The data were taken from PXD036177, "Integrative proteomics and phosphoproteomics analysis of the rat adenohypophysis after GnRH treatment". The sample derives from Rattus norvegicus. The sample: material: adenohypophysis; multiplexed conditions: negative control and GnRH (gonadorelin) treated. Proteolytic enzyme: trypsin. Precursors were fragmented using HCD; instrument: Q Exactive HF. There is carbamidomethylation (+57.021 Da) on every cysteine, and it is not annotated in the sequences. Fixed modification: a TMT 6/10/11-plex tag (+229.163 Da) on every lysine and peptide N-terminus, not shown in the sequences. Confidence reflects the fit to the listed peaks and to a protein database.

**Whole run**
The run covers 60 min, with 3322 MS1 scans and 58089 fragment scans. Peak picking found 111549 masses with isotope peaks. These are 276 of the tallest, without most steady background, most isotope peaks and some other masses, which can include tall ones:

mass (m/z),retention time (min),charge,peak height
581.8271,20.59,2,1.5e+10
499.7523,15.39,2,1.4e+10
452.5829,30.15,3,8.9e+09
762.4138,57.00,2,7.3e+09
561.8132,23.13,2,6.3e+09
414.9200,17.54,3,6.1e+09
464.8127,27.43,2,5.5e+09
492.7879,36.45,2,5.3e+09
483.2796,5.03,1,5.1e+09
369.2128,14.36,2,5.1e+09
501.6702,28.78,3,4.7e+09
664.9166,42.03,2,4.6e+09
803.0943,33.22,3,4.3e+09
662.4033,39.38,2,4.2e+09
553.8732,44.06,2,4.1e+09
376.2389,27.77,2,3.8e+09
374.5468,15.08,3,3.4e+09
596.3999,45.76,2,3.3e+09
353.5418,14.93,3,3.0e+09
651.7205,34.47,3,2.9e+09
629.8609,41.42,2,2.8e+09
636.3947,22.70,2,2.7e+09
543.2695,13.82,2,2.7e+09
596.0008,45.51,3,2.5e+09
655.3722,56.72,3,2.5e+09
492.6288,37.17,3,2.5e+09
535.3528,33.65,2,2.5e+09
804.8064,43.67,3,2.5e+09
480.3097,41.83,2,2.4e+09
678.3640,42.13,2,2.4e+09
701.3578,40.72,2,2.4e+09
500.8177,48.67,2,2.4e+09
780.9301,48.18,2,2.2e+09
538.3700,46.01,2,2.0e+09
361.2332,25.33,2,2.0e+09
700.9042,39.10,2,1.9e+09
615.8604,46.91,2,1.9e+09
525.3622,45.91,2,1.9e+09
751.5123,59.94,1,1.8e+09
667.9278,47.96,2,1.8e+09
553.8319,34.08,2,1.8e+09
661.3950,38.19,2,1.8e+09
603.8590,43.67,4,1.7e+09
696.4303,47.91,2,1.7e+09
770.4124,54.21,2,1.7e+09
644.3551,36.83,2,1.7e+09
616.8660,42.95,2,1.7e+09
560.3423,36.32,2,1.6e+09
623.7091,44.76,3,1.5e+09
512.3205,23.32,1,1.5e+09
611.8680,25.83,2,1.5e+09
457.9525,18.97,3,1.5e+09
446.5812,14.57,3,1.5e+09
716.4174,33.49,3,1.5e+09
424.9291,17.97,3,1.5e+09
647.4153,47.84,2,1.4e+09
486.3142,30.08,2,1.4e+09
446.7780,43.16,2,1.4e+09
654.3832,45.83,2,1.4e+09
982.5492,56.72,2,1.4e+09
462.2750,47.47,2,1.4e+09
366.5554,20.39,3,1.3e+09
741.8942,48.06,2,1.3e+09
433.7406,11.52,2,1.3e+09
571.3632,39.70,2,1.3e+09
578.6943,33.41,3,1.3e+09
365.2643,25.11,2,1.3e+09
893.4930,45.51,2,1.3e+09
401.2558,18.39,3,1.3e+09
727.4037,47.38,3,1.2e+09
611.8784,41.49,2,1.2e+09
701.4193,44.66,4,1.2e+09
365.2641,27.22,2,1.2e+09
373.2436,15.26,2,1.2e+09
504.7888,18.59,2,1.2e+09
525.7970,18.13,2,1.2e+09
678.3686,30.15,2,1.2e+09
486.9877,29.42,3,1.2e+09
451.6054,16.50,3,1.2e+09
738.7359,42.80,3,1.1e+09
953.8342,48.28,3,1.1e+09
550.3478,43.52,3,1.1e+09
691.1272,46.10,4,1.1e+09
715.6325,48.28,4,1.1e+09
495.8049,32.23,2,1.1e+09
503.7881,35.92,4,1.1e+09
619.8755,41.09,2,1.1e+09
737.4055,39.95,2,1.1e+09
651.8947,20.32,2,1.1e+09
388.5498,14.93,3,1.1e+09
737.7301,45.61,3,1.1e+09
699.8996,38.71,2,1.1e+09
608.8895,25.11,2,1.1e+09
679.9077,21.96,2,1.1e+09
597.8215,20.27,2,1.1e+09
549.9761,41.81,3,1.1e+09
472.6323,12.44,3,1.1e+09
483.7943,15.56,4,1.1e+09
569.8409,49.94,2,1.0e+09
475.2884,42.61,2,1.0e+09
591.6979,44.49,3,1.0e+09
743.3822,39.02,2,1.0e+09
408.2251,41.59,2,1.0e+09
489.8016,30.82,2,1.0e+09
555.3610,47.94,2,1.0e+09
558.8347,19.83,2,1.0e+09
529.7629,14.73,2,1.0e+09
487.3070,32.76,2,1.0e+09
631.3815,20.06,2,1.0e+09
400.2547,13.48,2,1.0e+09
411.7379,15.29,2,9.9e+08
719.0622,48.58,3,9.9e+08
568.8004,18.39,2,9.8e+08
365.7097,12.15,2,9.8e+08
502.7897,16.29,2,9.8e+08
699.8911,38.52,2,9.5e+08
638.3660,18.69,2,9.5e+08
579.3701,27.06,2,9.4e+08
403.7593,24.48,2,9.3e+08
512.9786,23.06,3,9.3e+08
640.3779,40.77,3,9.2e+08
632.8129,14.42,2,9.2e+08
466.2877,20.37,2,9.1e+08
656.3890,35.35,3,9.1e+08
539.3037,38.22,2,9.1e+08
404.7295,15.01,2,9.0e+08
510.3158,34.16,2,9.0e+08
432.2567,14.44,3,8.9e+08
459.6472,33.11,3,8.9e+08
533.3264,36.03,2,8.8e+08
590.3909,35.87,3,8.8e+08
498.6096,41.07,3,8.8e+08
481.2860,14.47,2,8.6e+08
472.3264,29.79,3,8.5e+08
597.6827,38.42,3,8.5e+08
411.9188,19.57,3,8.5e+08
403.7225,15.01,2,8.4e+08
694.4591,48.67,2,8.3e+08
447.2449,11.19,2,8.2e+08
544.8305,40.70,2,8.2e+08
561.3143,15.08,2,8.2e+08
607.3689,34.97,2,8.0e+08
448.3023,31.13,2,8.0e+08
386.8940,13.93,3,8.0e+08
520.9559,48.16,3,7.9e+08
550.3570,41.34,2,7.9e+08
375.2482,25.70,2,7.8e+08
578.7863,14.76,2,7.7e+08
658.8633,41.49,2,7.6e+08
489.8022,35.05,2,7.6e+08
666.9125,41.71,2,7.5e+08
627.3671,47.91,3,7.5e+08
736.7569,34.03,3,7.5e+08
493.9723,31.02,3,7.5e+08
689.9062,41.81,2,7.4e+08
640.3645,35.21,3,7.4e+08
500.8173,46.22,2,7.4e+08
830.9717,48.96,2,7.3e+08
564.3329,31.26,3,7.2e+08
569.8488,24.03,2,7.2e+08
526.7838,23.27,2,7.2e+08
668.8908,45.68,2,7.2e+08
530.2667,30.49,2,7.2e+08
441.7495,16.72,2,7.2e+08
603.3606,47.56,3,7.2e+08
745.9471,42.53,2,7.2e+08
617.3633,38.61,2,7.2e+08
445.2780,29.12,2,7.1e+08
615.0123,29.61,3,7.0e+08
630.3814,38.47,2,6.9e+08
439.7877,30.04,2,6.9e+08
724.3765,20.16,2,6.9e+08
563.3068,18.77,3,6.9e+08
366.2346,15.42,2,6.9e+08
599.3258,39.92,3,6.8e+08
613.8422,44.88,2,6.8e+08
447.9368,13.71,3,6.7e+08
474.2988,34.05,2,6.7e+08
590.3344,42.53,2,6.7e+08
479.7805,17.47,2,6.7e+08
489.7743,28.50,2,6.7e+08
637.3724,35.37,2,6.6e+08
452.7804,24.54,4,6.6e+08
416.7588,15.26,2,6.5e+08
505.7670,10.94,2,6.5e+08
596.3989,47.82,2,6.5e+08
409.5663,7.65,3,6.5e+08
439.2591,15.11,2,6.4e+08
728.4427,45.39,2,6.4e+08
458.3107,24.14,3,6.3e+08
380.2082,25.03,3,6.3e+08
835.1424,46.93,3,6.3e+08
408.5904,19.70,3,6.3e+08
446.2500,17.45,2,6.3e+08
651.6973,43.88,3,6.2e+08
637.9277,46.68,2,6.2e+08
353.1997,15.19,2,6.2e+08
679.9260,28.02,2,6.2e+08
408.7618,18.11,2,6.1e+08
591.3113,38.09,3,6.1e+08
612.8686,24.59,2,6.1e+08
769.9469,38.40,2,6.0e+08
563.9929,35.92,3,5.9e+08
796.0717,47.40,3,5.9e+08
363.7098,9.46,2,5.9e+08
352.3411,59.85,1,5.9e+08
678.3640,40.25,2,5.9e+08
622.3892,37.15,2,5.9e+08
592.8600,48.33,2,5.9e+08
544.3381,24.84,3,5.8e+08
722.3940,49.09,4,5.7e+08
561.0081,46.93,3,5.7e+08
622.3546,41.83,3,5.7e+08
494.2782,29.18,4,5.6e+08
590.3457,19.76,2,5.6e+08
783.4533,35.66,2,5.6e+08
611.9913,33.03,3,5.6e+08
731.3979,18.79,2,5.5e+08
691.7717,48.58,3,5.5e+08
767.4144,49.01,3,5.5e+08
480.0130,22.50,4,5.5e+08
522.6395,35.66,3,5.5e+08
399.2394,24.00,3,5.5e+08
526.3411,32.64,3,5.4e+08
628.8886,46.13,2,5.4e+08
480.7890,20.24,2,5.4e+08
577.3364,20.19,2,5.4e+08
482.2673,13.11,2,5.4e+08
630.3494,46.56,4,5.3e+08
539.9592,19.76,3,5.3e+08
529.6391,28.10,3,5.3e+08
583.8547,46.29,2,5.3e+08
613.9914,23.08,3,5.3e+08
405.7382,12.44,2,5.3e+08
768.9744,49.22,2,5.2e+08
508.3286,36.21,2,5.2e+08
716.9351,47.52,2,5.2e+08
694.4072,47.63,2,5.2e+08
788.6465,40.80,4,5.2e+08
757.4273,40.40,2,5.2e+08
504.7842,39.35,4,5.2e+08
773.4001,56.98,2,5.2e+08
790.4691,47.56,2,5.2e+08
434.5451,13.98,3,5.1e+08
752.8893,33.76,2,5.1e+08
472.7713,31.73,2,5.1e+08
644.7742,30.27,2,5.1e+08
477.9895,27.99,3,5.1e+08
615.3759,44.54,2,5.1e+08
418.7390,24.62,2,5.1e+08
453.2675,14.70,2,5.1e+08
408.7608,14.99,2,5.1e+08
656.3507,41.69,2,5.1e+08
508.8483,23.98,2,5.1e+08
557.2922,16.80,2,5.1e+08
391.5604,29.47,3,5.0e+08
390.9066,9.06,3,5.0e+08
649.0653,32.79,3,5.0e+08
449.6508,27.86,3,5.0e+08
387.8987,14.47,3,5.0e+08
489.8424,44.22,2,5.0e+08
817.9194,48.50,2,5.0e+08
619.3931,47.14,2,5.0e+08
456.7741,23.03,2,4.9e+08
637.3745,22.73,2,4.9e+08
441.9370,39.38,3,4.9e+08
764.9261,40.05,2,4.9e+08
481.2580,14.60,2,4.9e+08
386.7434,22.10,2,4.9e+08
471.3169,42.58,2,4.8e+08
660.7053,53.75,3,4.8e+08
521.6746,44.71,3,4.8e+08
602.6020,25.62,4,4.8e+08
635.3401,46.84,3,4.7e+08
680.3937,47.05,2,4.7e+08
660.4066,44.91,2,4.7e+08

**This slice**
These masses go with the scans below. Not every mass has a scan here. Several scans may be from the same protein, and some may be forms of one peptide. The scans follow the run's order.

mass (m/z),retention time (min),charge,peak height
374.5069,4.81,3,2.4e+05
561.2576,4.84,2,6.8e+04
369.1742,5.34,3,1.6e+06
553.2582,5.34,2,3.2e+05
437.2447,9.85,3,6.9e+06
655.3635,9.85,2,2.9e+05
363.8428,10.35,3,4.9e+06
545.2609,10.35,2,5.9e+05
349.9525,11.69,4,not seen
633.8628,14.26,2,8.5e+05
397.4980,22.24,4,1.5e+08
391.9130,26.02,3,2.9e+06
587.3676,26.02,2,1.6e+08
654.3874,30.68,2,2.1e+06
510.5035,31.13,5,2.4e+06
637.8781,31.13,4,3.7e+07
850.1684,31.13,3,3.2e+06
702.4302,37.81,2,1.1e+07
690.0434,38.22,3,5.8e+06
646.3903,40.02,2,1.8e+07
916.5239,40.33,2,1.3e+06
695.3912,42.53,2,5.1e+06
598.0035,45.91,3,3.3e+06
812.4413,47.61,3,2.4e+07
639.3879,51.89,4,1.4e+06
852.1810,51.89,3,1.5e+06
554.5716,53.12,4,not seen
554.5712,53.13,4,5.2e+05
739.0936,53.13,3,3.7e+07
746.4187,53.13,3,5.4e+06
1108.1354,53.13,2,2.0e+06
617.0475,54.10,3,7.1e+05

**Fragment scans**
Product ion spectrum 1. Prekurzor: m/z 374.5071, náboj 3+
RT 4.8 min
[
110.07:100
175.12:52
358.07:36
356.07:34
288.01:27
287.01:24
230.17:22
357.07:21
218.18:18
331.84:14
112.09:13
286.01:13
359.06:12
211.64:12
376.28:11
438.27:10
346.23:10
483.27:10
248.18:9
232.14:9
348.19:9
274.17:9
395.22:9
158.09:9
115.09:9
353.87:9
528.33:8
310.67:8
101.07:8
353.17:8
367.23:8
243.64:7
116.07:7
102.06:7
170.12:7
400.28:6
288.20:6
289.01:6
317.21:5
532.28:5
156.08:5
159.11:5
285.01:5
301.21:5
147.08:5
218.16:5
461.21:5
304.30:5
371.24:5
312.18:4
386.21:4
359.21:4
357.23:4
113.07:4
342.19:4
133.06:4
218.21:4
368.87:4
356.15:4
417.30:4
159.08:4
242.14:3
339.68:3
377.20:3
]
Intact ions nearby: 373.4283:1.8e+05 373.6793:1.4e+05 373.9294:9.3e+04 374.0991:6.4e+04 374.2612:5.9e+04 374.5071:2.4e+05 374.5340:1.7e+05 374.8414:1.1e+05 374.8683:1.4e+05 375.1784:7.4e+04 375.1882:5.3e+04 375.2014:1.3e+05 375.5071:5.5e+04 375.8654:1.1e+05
Fragment matches:
ion	m/z
imm(H)	110.07
y1	175.12
whole tag	230.17
imm(R-NH3)	112.09
y2	232.14
y1-NH3	158.09
p-CH4SO^3	353.17
y4	461.21
b1	377.20
Proposed peptide: M(ox)HM(ox)NDGR [high]
From: UDP-glucuronic acid decarboxylase 1 (Uxs1, A0A8I6GJ72)

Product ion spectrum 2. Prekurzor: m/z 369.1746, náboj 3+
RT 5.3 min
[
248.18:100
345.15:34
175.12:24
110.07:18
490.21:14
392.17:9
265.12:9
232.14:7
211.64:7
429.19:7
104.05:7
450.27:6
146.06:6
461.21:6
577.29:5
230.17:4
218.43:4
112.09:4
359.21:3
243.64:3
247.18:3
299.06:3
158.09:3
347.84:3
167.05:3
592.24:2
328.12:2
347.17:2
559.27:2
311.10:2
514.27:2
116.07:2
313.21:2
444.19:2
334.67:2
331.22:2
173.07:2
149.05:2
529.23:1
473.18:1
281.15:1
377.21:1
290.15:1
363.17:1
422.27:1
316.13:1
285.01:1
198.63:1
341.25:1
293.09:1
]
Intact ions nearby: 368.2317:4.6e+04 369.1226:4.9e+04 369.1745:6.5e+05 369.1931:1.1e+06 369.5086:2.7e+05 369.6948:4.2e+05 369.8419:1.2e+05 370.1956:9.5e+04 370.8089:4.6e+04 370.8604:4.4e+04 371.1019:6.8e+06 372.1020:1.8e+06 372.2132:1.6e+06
Relative to scan 1, the neutral mass is about 16.00 Da lighter. The peaks in common include scan 1's b1, y1, y2 and y4.
Fragment matches:
ion	m/z
y1	175.12
imm(H)	110.07
y2	232.14
imm(M)	104.05
b2-CH4SO	450.27
y4	461.21
whole tag	230.17
imm(R-NH3)	112.09
y1-NH3	158.09
p-CH4SO^3	347.84
y3	347.17
b2	514.27
y4-NH3	444.19
b1	377.21
p-H2O^3	363.17
Proposed peptide: M(ox)HMNDGR [very high]
From: UDP-glucuronic acid decarboxylase 1 (Uxs1, A0A8I6GJ72)

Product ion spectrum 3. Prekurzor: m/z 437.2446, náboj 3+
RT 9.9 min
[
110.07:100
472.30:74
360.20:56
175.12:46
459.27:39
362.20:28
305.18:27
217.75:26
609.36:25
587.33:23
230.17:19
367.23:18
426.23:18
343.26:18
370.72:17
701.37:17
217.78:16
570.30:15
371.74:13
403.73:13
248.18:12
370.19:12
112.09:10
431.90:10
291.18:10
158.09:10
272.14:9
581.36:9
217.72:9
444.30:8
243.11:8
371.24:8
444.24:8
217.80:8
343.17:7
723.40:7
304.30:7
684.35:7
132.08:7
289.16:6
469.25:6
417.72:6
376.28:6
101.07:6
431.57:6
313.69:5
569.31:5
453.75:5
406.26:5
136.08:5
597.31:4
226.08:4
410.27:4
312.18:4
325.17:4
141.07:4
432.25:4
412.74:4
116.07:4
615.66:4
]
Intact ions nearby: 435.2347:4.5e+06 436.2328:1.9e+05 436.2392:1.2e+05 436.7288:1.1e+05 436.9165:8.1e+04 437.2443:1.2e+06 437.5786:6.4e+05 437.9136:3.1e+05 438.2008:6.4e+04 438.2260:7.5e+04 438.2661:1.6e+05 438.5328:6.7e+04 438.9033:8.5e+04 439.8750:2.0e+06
Fragment matches:
ion	m/z
imm(H)	110.07
b2	472.30
y3	360.20
y1	175.12
y4	459.27
b4^2	362.20
b3^2	305.18
b3	609.36
y5	587.33
whole tag	230.17
b5^2	426.23
b1	343.26
y6	701.37
y5-NH3	570.30
imm(R-NH3)	112.09
y1-NH3	158.09
y2-NH3	272.14
a3	581.36
a2	444.30
int(NQ)	243.11
y3-NH3	343.17
b4	723.40
y6-NH3	684.35
y2	289.16
b5-NH3^2	417.72
imm(Q)	101.07
p-NH3^3	431.57
Proposed peptide: IEHNQVANR [very high]
From: Thymopoietin, isoform CRA_c (Tmpo, A6IFV7)

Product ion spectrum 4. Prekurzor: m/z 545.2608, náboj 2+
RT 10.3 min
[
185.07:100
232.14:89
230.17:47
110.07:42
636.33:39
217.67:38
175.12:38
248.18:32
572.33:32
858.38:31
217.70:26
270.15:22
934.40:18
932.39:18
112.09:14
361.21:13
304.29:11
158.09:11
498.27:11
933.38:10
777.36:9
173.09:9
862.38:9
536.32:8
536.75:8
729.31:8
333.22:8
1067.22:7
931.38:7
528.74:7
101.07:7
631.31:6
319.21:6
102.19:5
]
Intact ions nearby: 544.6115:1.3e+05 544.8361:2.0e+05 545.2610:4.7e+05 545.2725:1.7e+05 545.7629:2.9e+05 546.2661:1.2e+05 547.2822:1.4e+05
Compared with scan 2, this peptide measures about 15.99 Da lighter. Shared peaks include that scan's y1 and y2. Shifted by that mass: scan 2's b1 to 361.21, b2 to 498.27.
Fragment matches:
ion	m/z
y2	232.14
whole tag	230.17
imm(H)	110.07
y1	175.12
b5	858.38
imm(R-NH3)	112.09
b1	361.21
y1-NH3	158.09
b2	498.27
y6	729.31
a1	333.22
Proposed peptide: MHMNDGR [high]
From: UDP-glucuronic acid decarboxylase 1 (Uxs1, A0A8I6GJ72)

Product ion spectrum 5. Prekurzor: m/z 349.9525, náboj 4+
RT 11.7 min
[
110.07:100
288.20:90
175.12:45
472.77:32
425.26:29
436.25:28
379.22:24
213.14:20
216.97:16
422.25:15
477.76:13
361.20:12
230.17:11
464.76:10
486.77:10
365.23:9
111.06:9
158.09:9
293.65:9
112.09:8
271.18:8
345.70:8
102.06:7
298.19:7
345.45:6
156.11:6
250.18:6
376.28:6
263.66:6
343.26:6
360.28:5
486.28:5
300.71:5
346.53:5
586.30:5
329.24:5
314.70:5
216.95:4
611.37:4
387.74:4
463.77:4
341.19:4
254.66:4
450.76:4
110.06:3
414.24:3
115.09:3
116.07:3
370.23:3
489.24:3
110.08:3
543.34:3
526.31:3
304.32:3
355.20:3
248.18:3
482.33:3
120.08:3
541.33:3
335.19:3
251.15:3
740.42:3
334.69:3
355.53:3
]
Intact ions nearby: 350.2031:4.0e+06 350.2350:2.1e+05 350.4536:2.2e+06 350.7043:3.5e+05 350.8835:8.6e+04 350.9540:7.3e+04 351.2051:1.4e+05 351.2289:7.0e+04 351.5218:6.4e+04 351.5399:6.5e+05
Fragment matches:
ion	m/z
imm(H)	110.07
y2	288.20
y1	175.12
y3	425.26
b5^2	436.25
b4^2	379.22
y3^2	213.14
b6-H2O^2	477.76
whole tag	230.17
b6^2	486.77
y1-NH3	158.09
imm(R-NH3)	112.09
y2-NH3	271.18
p-NH3^4	345.70
imm(E)	102.06
p-H2O^4	345.45
b2^2	250.18
y4^2	263.66
b1	343.26
b3^2	314.70
b3-NH3	611.37
y4-H2O^2	254.66
y4	526.31
b2-NH3	482.33
int(HL)	251.15
b4-NH3	740.42
Proposed peptide: LREENTHLR [very high]
From: Mitotic arrest deficient 1 like 1 (Mad1l1, A0A8I6A596)

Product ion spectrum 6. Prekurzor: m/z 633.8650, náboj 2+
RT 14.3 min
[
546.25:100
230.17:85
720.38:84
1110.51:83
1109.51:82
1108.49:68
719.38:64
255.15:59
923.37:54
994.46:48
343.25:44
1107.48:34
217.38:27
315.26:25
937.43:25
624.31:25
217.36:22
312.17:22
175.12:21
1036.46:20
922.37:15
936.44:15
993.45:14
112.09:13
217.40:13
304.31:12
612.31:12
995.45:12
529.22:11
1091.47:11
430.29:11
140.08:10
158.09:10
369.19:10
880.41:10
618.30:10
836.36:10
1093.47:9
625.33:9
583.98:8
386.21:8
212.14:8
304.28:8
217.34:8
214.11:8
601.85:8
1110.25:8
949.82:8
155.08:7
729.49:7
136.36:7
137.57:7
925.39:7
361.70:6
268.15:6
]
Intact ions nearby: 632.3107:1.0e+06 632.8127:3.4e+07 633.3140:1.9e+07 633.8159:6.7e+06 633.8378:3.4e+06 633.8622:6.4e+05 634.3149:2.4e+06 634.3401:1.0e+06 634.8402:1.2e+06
Fragment matches: no ion series assigned
Proposed peptide: unidentified
Seems to contain ions of: LSSSDCGGPR, charge 2, m/z 632.81; its peaks: y1 175.12, y4 386.21, b2 430.29, y5 546.25, b5 719.38, y9 922.37, b8 993.45

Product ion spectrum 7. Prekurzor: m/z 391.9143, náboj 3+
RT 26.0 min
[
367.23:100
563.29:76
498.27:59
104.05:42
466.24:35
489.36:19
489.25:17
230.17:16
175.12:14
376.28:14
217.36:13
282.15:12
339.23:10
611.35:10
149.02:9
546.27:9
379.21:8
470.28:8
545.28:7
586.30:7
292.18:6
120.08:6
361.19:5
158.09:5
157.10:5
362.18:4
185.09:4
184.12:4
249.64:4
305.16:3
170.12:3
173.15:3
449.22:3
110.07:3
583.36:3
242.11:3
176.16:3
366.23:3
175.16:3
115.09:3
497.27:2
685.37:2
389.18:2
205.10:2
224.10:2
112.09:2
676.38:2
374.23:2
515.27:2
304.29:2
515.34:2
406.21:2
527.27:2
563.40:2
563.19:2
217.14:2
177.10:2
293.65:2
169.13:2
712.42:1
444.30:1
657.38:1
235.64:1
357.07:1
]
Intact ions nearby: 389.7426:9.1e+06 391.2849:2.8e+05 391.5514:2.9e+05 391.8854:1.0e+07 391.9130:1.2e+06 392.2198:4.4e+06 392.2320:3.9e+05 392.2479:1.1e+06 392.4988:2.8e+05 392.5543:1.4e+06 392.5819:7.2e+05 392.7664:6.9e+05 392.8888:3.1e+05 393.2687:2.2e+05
Fragment matches:
ion	m/z
y2	489.36
b3	489.25
whole tag	230.17
y1	376.28
b4	586.30
b5	685.37
b2	374.23
a5	657.38
Proposed peptide: GSDPVLK [high]
From: Selenoprotein F (Selenof, Q923V8)
Probably mixed in: HMLPSGFR, charge 3, m/z 391.89; its peaks: y1 175.12, y3 379.21, y4 466.24, b2 498.27, y5 563.29, b3 611.35, y6 676.38

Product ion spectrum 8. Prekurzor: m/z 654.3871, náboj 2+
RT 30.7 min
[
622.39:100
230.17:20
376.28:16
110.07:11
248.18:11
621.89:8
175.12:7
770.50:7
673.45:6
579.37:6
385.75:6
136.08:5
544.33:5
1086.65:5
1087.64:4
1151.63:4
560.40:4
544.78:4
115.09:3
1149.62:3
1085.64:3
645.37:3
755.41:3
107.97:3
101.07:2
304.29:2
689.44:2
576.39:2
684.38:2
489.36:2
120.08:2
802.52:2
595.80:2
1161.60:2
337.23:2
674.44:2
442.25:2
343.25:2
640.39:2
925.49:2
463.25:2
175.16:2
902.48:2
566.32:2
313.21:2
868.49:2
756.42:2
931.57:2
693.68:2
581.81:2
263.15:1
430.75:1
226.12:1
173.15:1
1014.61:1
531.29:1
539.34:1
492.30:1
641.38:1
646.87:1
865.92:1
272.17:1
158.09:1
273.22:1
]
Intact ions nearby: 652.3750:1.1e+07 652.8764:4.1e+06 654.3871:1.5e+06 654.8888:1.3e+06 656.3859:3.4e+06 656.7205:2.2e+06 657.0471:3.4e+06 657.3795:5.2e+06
Fragment matches:
ion	m/z
p-CH4SO^2	622.39
whole tag	230.17
y1	376.28
y3	560.40
y4	689.44
b4-CH4SO	684.38
y2	489.36
y5	802.52
b2-CH4SO	442.25
y6	931.57
Proposed peptide: M(ox)EIEAIK [high]
From: 60S ribosomal protein L7a (AABR07003273.1, A0A0G2K6A5)

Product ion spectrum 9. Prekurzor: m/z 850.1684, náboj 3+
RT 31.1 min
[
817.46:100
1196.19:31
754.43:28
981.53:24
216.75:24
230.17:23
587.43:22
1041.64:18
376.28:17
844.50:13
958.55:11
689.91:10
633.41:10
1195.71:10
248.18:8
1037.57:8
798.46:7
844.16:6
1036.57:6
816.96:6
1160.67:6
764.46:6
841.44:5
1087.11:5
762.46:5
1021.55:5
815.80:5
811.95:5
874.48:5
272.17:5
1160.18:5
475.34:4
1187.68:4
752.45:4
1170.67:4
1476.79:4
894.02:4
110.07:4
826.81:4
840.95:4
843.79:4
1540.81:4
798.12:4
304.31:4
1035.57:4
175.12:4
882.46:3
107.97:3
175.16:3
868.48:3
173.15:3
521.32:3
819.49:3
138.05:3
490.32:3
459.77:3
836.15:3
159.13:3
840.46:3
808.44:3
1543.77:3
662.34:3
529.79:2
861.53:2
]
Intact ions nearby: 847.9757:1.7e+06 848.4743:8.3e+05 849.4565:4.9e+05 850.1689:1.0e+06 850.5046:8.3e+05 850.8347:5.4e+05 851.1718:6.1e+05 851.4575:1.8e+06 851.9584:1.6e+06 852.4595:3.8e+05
Fragment matches:
ion	m/z
y9^2	754.43
y13^2	981.53
whole tag	230.17
b1	587.43
b5	1041.64
y1	376.28
b8^2	844.50
b10^2	958.55
y8^2	689.91
y4	633.41
b12^2	1037.57
p-H2O^3	844.16
b7^2	764.46
b13^2	1087.11
y5	762.46
y7	1021.55
y10^2	811.95
y2	475.34
b6	1170.67
b9^2	894.02
b5^2	521.32
y6	861.53
Proposed peptide: KPLEDEKCVESAVK [very high]
From: Glutathione S-transferase alpha-3 (Gsta3, P04904)

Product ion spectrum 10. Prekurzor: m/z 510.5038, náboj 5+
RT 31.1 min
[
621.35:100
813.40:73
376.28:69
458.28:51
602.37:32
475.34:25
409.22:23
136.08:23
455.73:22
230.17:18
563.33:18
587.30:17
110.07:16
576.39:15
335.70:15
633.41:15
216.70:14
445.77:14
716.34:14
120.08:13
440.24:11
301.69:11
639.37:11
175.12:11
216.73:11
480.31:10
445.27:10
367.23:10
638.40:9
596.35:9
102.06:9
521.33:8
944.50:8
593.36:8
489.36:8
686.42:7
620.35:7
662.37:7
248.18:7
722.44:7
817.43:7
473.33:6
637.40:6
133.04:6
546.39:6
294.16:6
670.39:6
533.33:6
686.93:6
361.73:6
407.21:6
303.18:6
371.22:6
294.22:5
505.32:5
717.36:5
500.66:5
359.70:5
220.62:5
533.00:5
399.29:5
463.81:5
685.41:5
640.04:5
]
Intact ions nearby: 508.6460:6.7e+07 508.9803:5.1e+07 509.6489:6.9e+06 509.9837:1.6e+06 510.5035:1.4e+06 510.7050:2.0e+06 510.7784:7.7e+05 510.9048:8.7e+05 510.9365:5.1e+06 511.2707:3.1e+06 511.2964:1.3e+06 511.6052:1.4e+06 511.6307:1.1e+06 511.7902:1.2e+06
Same neutral mass as scan 9, at another charge and at about the same time. Shared peaks include that scan's b5^2, y1, y2 and y4.
Fragment matches:
ion	m/z
y1	376.28
y2	475.34
whole tag	230.17
b8^3	563.33
y4	633.41
b10^3	639.37
b9^3	596.35
imm(E)	102.06
b5^2	521.33
imm(C(cam))	133.04
y3	546.39
b1^2	294.22
b3^2	399.29
b4^2	463.81
Proposed peptide: KPLEDEKCVESAVK [very high]
From: Glutathione S-transferase alpha-3 (Gsta3, P04904)

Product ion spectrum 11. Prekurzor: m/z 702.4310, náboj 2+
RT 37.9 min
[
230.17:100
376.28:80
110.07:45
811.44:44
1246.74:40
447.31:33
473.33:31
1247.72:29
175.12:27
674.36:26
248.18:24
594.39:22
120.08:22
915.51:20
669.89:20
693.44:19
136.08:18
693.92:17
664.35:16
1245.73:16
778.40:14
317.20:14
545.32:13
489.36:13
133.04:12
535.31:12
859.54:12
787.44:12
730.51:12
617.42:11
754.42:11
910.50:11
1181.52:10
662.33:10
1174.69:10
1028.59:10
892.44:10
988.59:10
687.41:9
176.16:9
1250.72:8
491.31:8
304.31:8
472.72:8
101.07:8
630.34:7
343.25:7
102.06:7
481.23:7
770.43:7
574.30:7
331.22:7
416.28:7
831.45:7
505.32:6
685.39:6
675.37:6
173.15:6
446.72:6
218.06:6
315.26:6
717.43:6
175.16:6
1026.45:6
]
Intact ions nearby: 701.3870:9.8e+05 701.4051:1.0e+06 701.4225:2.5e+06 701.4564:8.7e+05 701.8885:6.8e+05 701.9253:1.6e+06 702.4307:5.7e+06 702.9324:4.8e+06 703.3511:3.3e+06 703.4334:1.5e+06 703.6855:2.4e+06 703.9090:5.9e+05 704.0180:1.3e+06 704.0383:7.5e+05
Fragment matches:
ion	m/z
whole tag	230.17
y1	376.28
b4	674.36
b6	915.51
p-NH3^2	693.92
b1	317.20
b3	545.32
y2	489.36
y5	859.54
b5	787.44
y4	730.51
y3	617.42
b7	1028.59
y6	988.59
imm(Q)	101.07
imm(E)	102.06
b2	416.28
Proposed peptide: SVEELQLK [very high]
From: CAP-Gly domain-containing linker protein 1 (Clip1, Q9JK25)

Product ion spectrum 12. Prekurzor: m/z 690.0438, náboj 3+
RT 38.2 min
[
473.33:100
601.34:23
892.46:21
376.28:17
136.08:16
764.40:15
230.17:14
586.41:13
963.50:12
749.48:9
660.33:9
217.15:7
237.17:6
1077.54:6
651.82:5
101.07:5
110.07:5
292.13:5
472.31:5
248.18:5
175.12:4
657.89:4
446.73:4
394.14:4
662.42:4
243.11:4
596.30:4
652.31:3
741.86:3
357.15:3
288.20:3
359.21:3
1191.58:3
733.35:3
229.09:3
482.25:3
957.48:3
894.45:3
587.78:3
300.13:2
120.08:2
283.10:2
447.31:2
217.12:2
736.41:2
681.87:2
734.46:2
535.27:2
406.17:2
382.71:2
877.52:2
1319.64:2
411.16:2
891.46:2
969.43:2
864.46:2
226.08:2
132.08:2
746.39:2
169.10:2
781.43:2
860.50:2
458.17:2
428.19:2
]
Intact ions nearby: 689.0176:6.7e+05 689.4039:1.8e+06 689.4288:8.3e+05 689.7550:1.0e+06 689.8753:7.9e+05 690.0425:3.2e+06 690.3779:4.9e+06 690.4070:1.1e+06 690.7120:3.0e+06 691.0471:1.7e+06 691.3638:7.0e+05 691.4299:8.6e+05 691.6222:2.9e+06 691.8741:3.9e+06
Fragment matches:
ion	m/z
y2	473.33
b3	601.34
b5	892.46
y1	376.28
imm(Y)	136.08
b4	764.40
whole tag	230.17
y3	586.41
b6	963.50
y4	749.48
y2^2	237.17
b7	1077.54
imm(Q)	101.07
int(YQ)	292.13
int(NQ)	243.11
int(NNQ)	357.15
b1	359.21
b8	1191.58
int(NN)	229.09
int(ANN)	300.13
a4	736.41
int(NQY)	406.17
b9	1319.64
a5	864.46
b4-H2O	746.39
y5-NH3	860.50
int(QANN)	428.19
Proposed peptide: ELEYQANNQYIPK [very high]
From: UDP-glucuronic acid decarboxylase 1 (Uxs1, A0A8I6GJ72)

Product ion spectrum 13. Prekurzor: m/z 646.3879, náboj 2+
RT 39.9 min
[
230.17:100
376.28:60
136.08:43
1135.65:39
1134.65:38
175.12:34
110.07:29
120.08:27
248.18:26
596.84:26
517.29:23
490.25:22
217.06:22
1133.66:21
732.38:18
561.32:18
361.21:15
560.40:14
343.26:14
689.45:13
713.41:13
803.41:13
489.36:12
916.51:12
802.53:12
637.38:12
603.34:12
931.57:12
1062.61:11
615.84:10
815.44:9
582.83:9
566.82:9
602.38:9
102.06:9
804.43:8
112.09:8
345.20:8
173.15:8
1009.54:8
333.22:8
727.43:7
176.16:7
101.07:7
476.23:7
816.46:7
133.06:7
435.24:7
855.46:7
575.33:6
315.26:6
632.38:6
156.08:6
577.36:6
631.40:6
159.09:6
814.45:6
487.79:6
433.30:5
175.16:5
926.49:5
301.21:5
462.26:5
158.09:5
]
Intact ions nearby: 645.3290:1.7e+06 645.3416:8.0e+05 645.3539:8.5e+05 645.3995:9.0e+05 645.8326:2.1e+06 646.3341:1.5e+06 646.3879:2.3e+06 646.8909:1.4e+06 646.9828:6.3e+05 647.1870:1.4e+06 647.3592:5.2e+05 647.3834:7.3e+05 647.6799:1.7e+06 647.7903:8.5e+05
Compared with scan 8, the neutral mass is about 16.00 Da lighter. Recurring here: that scan's y1, y2, y3, y4, y5 and y6.
Fragment matches:
ion	m/z
whole tag	230.17
y1	376.28
b2	490.25
b4	732.38
b1	361.21
y3	560.40
y4	689.45
b5	803.41
y2	489.36
b6	916.51
y5	802.53
p-H2O^2	637.38
b3	603.34
y6	931.57
imm(E)	102.06
a1	333.22
a2	462.26
Proposed peptide: MEIEAIK [very high]
From: 60S ribosomal protein L7a (AABR07003273.1, A0A0G2K6A5)

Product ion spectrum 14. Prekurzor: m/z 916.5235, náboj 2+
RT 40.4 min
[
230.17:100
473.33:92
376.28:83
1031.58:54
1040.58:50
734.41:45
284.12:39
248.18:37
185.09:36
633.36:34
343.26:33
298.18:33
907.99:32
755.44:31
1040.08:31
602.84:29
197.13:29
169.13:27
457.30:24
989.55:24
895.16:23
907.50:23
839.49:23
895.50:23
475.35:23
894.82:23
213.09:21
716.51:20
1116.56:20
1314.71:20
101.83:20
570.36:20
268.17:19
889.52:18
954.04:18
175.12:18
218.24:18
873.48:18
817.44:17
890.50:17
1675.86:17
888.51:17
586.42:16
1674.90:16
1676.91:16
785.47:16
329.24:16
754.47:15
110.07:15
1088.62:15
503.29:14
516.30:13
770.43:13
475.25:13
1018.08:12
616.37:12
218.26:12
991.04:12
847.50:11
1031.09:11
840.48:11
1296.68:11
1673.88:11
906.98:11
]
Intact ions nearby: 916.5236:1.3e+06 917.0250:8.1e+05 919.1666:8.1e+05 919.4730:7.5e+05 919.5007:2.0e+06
Fragment matches:
ion	m/z
whole tag	230.17
y1	376.28
b1	343.26
y2	475.35
b7	1116.56
b5	873.48
y8	1088.62
b2	503.29
b3	616.37
Proposed peptide: LCLQEQDAAVVK [very high]
From: Mitotic arrest deficient 1 like 1 (Mad1l1, A0A8I6A596)

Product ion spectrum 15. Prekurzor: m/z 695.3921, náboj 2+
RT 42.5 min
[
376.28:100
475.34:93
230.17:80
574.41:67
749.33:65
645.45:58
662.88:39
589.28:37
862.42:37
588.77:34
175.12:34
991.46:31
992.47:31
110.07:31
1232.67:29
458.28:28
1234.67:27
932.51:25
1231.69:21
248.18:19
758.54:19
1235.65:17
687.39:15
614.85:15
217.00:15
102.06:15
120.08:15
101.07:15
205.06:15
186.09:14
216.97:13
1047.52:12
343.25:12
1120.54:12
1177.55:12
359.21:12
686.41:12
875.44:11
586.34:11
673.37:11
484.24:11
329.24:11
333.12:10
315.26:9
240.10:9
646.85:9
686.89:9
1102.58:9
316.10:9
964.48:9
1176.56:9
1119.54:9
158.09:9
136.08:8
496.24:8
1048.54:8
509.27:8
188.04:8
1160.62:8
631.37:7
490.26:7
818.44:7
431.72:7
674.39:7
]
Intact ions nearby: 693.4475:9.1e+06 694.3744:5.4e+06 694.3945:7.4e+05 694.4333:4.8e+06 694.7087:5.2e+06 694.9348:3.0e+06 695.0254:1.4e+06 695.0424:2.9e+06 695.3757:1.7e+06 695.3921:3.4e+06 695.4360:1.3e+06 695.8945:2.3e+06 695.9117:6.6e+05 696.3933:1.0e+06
Fragment matches:
ion	m/z
whole tag	230.17
y1	175.12
b2	458.28
y8	932.51
b4	687.39
imm(Q)	101.07
y9	1047.52
b1	343.25
b6	875.44
b3	586.34
a1	315.26
b8	1102.58
y1-NH3	158.09
b5	818.44
Proposed peptide: LDQTMGLNLR [high]
From: Mitotic arrest deficient 1 like 1 (Mad1l1, A0A8I6A596)
Probably mixed in: EMSGDLEQGM(ox)LAVVK, charge 3, m/z 694.37; its peaks: y1 376.28, y2 475.34, b2 490.26, y3 574.41, y4 645.45, b5 749.33, y5 758.54, b6 862.42, b7 991.46

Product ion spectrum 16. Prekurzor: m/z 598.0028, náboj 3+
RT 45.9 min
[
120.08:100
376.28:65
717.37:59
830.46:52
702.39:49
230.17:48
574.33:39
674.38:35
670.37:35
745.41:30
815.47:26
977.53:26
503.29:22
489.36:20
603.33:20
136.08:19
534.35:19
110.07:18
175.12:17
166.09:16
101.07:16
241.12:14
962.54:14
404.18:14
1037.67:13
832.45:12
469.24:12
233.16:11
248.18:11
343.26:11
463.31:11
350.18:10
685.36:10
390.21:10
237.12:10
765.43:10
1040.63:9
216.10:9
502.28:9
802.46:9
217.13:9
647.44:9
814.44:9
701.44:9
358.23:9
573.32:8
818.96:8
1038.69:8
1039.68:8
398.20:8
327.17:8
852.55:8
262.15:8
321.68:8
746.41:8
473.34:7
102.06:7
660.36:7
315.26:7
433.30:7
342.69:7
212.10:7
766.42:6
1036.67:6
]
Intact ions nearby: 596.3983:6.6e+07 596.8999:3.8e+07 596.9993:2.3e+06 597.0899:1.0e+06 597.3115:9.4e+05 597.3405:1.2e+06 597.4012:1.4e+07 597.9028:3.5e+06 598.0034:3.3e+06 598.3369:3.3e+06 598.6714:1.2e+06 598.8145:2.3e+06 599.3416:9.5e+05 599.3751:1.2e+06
Fragment matches:
ion	m/z
imm(F)	120.08
b6	717.37
b7	830.46
y6	702.39
whole tag	230.17
y5	574.33
y7	815.47
b8	977.53
y4	503.29
y1	175.12
imm(Q)	101.07
y8	962.54
y6-NH3	685.36
y3	390.21
int(QS)	216.10
b3	502.28
a7	802.46
b4	573.32
y2	262.15
b5	660.36
y6-H2O^2	342.69
Proposed peptide: NSAASGLFIQAIQSR [very high]
From: Huntingtin (Htt, P51111)

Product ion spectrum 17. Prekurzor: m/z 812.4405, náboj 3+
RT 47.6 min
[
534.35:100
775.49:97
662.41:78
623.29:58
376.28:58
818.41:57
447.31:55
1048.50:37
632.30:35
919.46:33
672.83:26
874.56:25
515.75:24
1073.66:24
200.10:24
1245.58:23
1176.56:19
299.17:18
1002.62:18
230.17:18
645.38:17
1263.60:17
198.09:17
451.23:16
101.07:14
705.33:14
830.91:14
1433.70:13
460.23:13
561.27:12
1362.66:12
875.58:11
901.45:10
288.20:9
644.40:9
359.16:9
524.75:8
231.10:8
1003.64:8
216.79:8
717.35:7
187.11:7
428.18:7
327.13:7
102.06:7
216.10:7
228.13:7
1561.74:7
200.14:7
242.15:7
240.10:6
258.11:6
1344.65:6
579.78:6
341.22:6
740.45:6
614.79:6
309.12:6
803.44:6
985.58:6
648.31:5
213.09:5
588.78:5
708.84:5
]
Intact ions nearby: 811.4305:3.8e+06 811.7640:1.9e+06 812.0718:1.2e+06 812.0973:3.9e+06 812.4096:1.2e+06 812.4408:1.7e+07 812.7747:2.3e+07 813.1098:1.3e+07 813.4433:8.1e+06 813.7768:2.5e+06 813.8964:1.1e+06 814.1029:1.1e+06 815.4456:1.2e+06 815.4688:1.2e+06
Fragment matches:
ion	m/z
y3	534.35
y5	775.49
y4	662.41
y1	376.28
b6	818.41
y2	447.31
b8	1048.50
b7	919.46
y6	874.56
y8	1073.66
int(AQ)	200.10
b10-H2O	1245.58
b9	1176.56
int(VAQ)	299.17
y7	1002.62
whole tag	230.17
y4-NH3	645.38
b10	1263.60
int(QS-H2O)	198.09
imm(Q)	101.07
b5	705.33
b12	1433.70
b3	561.27
b11	1362.66
b7-H2O	901.45
y4-H2O	644.40
int(TEQ)	359.16
int(TE)	231.10
int(SV)	187.11
imm(E)	102.06
int(QS)	216.10
int(QV)	228.13
int(LQ)	242.15
int(EQ-H2O)	240.10
int(EQ)	258.11
b11-H2O	1344.65
int(QVL)	341.22
y7-NH3	985.58
b4	648.31
int(TE-H2O)	213.09
Proposed peptide: TDDSGLTEQSVAQVLQSAK [very high]
From: Coatomer subunit zeta (Copz2, A0ABK0LAY8)

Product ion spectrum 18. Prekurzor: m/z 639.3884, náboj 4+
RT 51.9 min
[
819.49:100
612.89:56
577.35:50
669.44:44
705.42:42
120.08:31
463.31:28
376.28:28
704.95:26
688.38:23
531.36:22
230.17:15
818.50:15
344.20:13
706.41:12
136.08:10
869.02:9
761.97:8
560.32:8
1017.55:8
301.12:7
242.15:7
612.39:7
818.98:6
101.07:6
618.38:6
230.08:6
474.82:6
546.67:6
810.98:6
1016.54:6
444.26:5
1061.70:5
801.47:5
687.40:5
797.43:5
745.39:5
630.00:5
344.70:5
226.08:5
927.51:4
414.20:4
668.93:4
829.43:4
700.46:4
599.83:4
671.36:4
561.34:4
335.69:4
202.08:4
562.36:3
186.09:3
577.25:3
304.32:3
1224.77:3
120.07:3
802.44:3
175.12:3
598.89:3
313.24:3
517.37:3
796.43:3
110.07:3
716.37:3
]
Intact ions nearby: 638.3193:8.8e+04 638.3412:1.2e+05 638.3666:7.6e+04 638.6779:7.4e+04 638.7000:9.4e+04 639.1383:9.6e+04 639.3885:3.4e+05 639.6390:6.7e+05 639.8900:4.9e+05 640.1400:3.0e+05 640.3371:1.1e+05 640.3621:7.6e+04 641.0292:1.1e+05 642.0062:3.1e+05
Fragment matches:
ion	m/z
b10^2	819.49
b6^2	612.89
y3	577.35
b7^2	669.44
y4	705.42
imm(F)	120.08
y2	463.31
y1	376.28
b8^2	704.95
y4-NH3	688.38
b5^2	531.36
whole tag	230.17
y5	818.50
y4-H2O^2	344.20
imm(Y)	136.08
b11^2	869.02
b9^2	761.97
y3-NH3	560.32
int(AND)	301.12
int(IQ)	242.15
imm(Q)	101.07
int(ND)	230.08
b4^2	474.82
b10-NH3^2	810.98
b5	1061.70
y5-NH3	801.47
y4-H2O	687.40
y4-NH3^2	344.70
int(LAND)	414.20
int(NS)	202.08
int(AN)	186.09
b6	1224.77
Proposed peptide: KLTFLYLANDVIQNSK [very high]
From: Regulation of nuclear pre-mRNA domain-containing protein 1A (RGD1307374_predicted, A6J2K6)

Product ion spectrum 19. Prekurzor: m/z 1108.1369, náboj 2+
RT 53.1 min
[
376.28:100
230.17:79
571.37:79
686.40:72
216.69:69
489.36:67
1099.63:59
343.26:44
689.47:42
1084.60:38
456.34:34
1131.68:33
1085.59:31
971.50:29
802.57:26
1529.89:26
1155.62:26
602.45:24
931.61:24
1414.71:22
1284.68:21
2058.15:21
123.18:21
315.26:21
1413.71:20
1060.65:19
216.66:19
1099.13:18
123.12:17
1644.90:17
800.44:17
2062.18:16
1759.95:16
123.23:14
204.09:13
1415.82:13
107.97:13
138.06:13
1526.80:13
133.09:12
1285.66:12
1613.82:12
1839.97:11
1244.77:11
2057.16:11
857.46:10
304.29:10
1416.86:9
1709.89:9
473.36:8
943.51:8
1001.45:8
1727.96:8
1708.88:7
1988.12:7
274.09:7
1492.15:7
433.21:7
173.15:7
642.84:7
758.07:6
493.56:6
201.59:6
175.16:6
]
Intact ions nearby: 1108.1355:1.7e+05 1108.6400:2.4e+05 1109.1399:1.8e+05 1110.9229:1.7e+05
Fragment matches:
ion	m/z
y1	376.28
whole tag	230.17
b3	571.37
b4	686.40
y2	489.36
p-NH3^2	1099.63
b1	343.26
y4	689.47
b8	1084.60
b2	456.34
y8	1131.68
b7	971.50
y5	802.57
y12	1529.89
b9	1155.62
y3	602.45
y6	931.61
b11 isotope	1414.71
b10	1284.68
a1	315.26
b11	1413.71
y7	1060.65
p-H2O^2	1099.13
y13	1644.90
b5	800.44
y14	1759.95
y11	1415.82
b12	1526.80
b13	1613.82
b15	1839.97
y9	1244.77
b6	857.46
b14-NH3	1709.89
a7	943.51
b14-H2O	1708.88
Proposed peptide: LLDDNGNIAEELSILK [very high]
From: Selenoprotein F (Selenof, Q923V8)

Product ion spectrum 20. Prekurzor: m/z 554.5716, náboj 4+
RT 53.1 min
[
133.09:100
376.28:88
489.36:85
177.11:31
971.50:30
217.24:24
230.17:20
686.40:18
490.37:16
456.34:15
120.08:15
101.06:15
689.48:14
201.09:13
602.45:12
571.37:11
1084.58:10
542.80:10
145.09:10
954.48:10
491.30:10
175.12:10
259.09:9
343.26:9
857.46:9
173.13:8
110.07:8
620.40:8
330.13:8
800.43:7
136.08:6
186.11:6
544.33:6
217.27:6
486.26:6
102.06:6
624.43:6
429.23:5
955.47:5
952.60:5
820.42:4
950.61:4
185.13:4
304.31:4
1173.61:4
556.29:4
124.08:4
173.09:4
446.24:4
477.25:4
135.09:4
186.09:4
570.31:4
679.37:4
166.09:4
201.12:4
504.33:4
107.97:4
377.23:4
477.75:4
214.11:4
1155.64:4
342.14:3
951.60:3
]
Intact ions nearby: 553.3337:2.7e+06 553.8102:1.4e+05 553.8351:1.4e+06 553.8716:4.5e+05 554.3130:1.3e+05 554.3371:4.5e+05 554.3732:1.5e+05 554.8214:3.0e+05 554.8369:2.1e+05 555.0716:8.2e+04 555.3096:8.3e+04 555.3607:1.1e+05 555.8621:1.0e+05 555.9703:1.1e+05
The same neutral mass as scan 19, at another charge and at about the same time. Recurring here: scan 19's b6, b7, b8, b9, y1, y2, y3 and y4.
Fragment matches:
ion	m/z
y1	376.28
y2	489.36
b7	971.50
whole tag	230.17
b4	686.40
b2	456.34
y4	689.48
int(AE)	201.09
y3	602.45
b3	571.37
b8	1084.58
b7-NH3	954.48
int(EE)	259.09
b1	343.26
b6	857.46
int(LS-CO)	173.13
int(AEE)	330.13
b5	800.43
imm(E)	102.06
int(IA)	185.13
int(AE-CO)	173.09
int(LS)	201.12
b9	1155.64
Proposed peptide: LLDDNGNIAEELSILK [very high]
From: Selenoprotein F (Selenof, Q923V8)

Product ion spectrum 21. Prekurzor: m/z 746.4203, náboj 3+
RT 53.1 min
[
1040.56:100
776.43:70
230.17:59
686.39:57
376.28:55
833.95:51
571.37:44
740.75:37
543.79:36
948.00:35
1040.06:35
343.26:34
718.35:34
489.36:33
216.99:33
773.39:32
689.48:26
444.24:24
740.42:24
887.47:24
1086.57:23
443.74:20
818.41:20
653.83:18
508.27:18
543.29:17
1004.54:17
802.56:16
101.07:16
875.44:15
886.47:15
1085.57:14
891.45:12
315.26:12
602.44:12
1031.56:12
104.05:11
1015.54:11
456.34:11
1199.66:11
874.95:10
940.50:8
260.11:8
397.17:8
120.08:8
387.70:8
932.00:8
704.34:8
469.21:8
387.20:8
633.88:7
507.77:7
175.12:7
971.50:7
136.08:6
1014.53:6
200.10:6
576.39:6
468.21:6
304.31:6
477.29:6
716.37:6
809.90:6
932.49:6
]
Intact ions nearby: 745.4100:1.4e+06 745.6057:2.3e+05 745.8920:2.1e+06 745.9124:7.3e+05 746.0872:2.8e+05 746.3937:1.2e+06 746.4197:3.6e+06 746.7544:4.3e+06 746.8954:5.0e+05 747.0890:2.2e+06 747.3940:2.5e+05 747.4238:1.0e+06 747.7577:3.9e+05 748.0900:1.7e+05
Relative to scan 19, the neutral mass is about 21.98 Da heavier. Recurring here: scan 19's b3, b4, b7, y1, y2, y3, y4 and y5.
Fragment matches:
ion	m/z
y12^2	776.43
whole tag	230.17
b4	686.39
y1	376.28
y13^2	833.95
b3	571.37
p-NH3^3	740.75
y15^2	948.00
b1	343.26
y2	489.36
y4	689.48
p-H2O^3	740.42
y5	802.56
y14^2	891.45
a1	315.26
y3	602.44
b2	456.34
y9^2	633.88
b7	971.50
y6^2	477.29
Proposed peptide: LLDDNGNIAEELSILK, carrying a sodium ion in place of a proton (+21.982 Da) at an undetermined site [high]
From: Selenoprotein F (Selenof, Q923V8)

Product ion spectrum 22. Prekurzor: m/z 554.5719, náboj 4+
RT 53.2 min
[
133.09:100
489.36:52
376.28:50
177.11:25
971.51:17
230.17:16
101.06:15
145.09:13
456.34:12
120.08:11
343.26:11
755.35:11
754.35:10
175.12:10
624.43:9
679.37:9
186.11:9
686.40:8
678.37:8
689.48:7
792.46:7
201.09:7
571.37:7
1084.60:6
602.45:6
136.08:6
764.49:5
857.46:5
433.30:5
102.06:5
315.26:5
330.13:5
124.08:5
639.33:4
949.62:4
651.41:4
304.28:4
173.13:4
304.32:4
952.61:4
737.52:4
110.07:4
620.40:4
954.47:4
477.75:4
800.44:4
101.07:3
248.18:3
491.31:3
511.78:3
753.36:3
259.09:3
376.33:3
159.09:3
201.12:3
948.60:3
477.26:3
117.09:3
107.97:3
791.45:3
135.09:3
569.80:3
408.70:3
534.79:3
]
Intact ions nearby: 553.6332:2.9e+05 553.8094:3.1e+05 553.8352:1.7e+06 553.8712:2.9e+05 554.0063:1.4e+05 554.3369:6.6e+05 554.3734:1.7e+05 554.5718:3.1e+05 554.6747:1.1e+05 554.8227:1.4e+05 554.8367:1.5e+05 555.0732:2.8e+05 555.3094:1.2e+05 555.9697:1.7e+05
The same neutral mass as scan 19, in a different charge state and at about the same time. Recurring here: scan 19's b5, b6, b7, b8, y1, y2, y3 and y4.
Fragment matches:
ion	m/z
y2	489.36
y1	376.28
b7	971.51
whole tag	230.17
b2	456.34
b1	343.26
b4	686.40
y4	689.48
b3	571.37
b8	1084.60
y3	602.45
b6	857.46
imm(E)	102.06
a1	315.26
int(AEE)	330.13
b7-NH3	954.47
b5	800.44
Proposed peptide: LLDDNGNIAEELSILK [very high]
From: Selenoprotein F (Selenof, Q923V8)

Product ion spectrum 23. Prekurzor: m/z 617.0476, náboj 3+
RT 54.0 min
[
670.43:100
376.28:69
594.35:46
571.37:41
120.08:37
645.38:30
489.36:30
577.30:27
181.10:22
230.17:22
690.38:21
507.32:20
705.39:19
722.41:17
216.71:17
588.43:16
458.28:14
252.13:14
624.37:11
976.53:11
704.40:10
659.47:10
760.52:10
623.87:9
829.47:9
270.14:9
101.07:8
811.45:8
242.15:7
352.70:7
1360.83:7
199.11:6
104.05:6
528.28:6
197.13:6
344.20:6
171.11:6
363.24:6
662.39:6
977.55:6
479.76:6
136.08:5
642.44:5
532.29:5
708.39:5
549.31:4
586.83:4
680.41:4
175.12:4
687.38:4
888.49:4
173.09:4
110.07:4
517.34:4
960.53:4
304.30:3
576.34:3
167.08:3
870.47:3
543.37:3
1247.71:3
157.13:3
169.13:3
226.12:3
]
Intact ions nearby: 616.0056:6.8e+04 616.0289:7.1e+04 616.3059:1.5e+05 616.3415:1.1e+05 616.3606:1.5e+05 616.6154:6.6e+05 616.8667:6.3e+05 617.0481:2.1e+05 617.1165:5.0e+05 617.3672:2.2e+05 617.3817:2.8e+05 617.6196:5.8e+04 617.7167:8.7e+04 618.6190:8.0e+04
Fragment matches:
ion	m/z
y1	376.28
imm(F)	120.08
b4	645.38
y2	489.36
whole tag	230.17
y3	588.43
b7	976.53
y4	659.47
y5	760.52
b6	829.47
b6-H2O	811.45
y4-NH3	642.44
b3	532.29
Proposed peptide: NSTLPSFLTAVLK [very high]
From: Huntingtin (Htt, P51111)

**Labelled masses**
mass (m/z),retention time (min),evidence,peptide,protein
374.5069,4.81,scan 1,M(ox)HM(ox)NDGR,Uxs1
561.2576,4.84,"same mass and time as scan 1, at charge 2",M(ox)HM(ox)NDGR,Uxs1
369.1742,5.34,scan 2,M(ox)HMNDGR,Uxs1
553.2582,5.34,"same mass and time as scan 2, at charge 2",M(ox)HMNDGR,Uxs1
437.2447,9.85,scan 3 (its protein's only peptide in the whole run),IEHNQVANR,Tmpo (rests on one peptide)
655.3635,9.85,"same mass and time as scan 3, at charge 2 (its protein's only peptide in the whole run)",IEHNQVANR,Tmpo (rests on one peptide)
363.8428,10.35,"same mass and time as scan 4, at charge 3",MHMNDGR,Uxs1
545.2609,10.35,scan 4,MHMNDGR,Uxs1
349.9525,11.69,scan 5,LREENTHLR,Mad1l1
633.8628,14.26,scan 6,unlabelled,-
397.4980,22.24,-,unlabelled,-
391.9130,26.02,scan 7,GSDPVLK,Selenof
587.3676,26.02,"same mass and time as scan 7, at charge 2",GSDPVLK,Selenof
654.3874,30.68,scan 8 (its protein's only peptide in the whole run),M(ox)EIEAIK,60S ribosomal protein L7a (A0A0G2K6A5) (rests on one peptide)
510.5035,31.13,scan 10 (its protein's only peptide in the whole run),KPLEDEKCVESAVK,Gsta3 (rests on one peptide)
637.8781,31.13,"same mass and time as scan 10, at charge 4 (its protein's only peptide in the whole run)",KPLEDEKCVESAVK,Gsta3 (rests on one peptide)
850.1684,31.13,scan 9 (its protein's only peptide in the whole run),KPLEDEKCVESAVK,Gsta3 (rests on one peptide)
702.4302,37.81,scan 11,SVEELQLK,Clip1
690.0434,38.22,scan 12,ELEYQANNQYIPK,Uxs1
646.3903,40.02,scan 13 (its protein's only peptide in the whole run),MEIEAIK,60S ribosomal protein L7a (A0A0G2K6A5) (rests on one peptide)
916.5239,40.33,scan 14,LCLQEQDAAVVK,Mad1l1
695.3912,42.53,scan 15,LDQTMGLNLR,Mad1l1
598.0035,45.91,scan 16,NSAASGLFIQAIQSR,Htt
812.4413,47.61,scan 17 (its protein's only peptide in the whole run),TDDSGLTEQSVAQVLQSAK,Copz2 (rests on one peptide)
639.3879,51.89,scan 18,KLTFLYLANDVIQNSK,Regulation of nuclear pre-mRNA domain-containing protein 1A (A6J2K6)
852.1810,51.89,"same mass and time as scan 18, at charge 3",KLTFLYLANDVIQNSK,Regulation of nuclear pre-mRNA domain-containing protein 1A (A6J2K6)
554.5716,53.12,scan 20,LLDDNGNIAEELSILK,Selenof
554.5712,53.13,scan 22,LLDDNGNIAEELSILK,Selenof
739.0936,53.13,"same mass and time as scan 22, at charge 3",LLDDNGNIAEELSILK,Selenof
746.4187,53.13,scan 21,LLDDNGNIAEELSILK with a sodium ion in place of a proton (+21.982 Da); the site is not settled,Selenof
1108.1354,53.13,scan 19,LLDDNGNIAEELSILK,Selenof
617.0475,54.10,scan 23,NSTLPSFLTAVLK,Htt

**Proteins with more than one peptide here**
- Scans 1, 2, 4 and 12: 2 peptides of UDP-glucuronic acid decarboxylase 1 (Uxs1, A0A8I6GJ72). These scans cover residues 305-311 and 433-445 of its 459 residues.
- Scans 5, 14 and 15: 3 peptides of Mitotic arrest deficient 1 like 1 (Mad1l1, A0A8I6A596). These scans cover residues 281-292, 311-319 and 369-378 of its 766 residues.
- Scans 7, 19, 20, 21 and 22: 2 peptides of Selenoprotein F (Selenof, Q923V8). These scans cover residues 123-145 of its 162 residues.
- Scans 16 and 23: 2 peptides of Huntingtin (Htt, P51111). These scans cover residues 1916-1930 and 2349-2361 of its 3110 residues.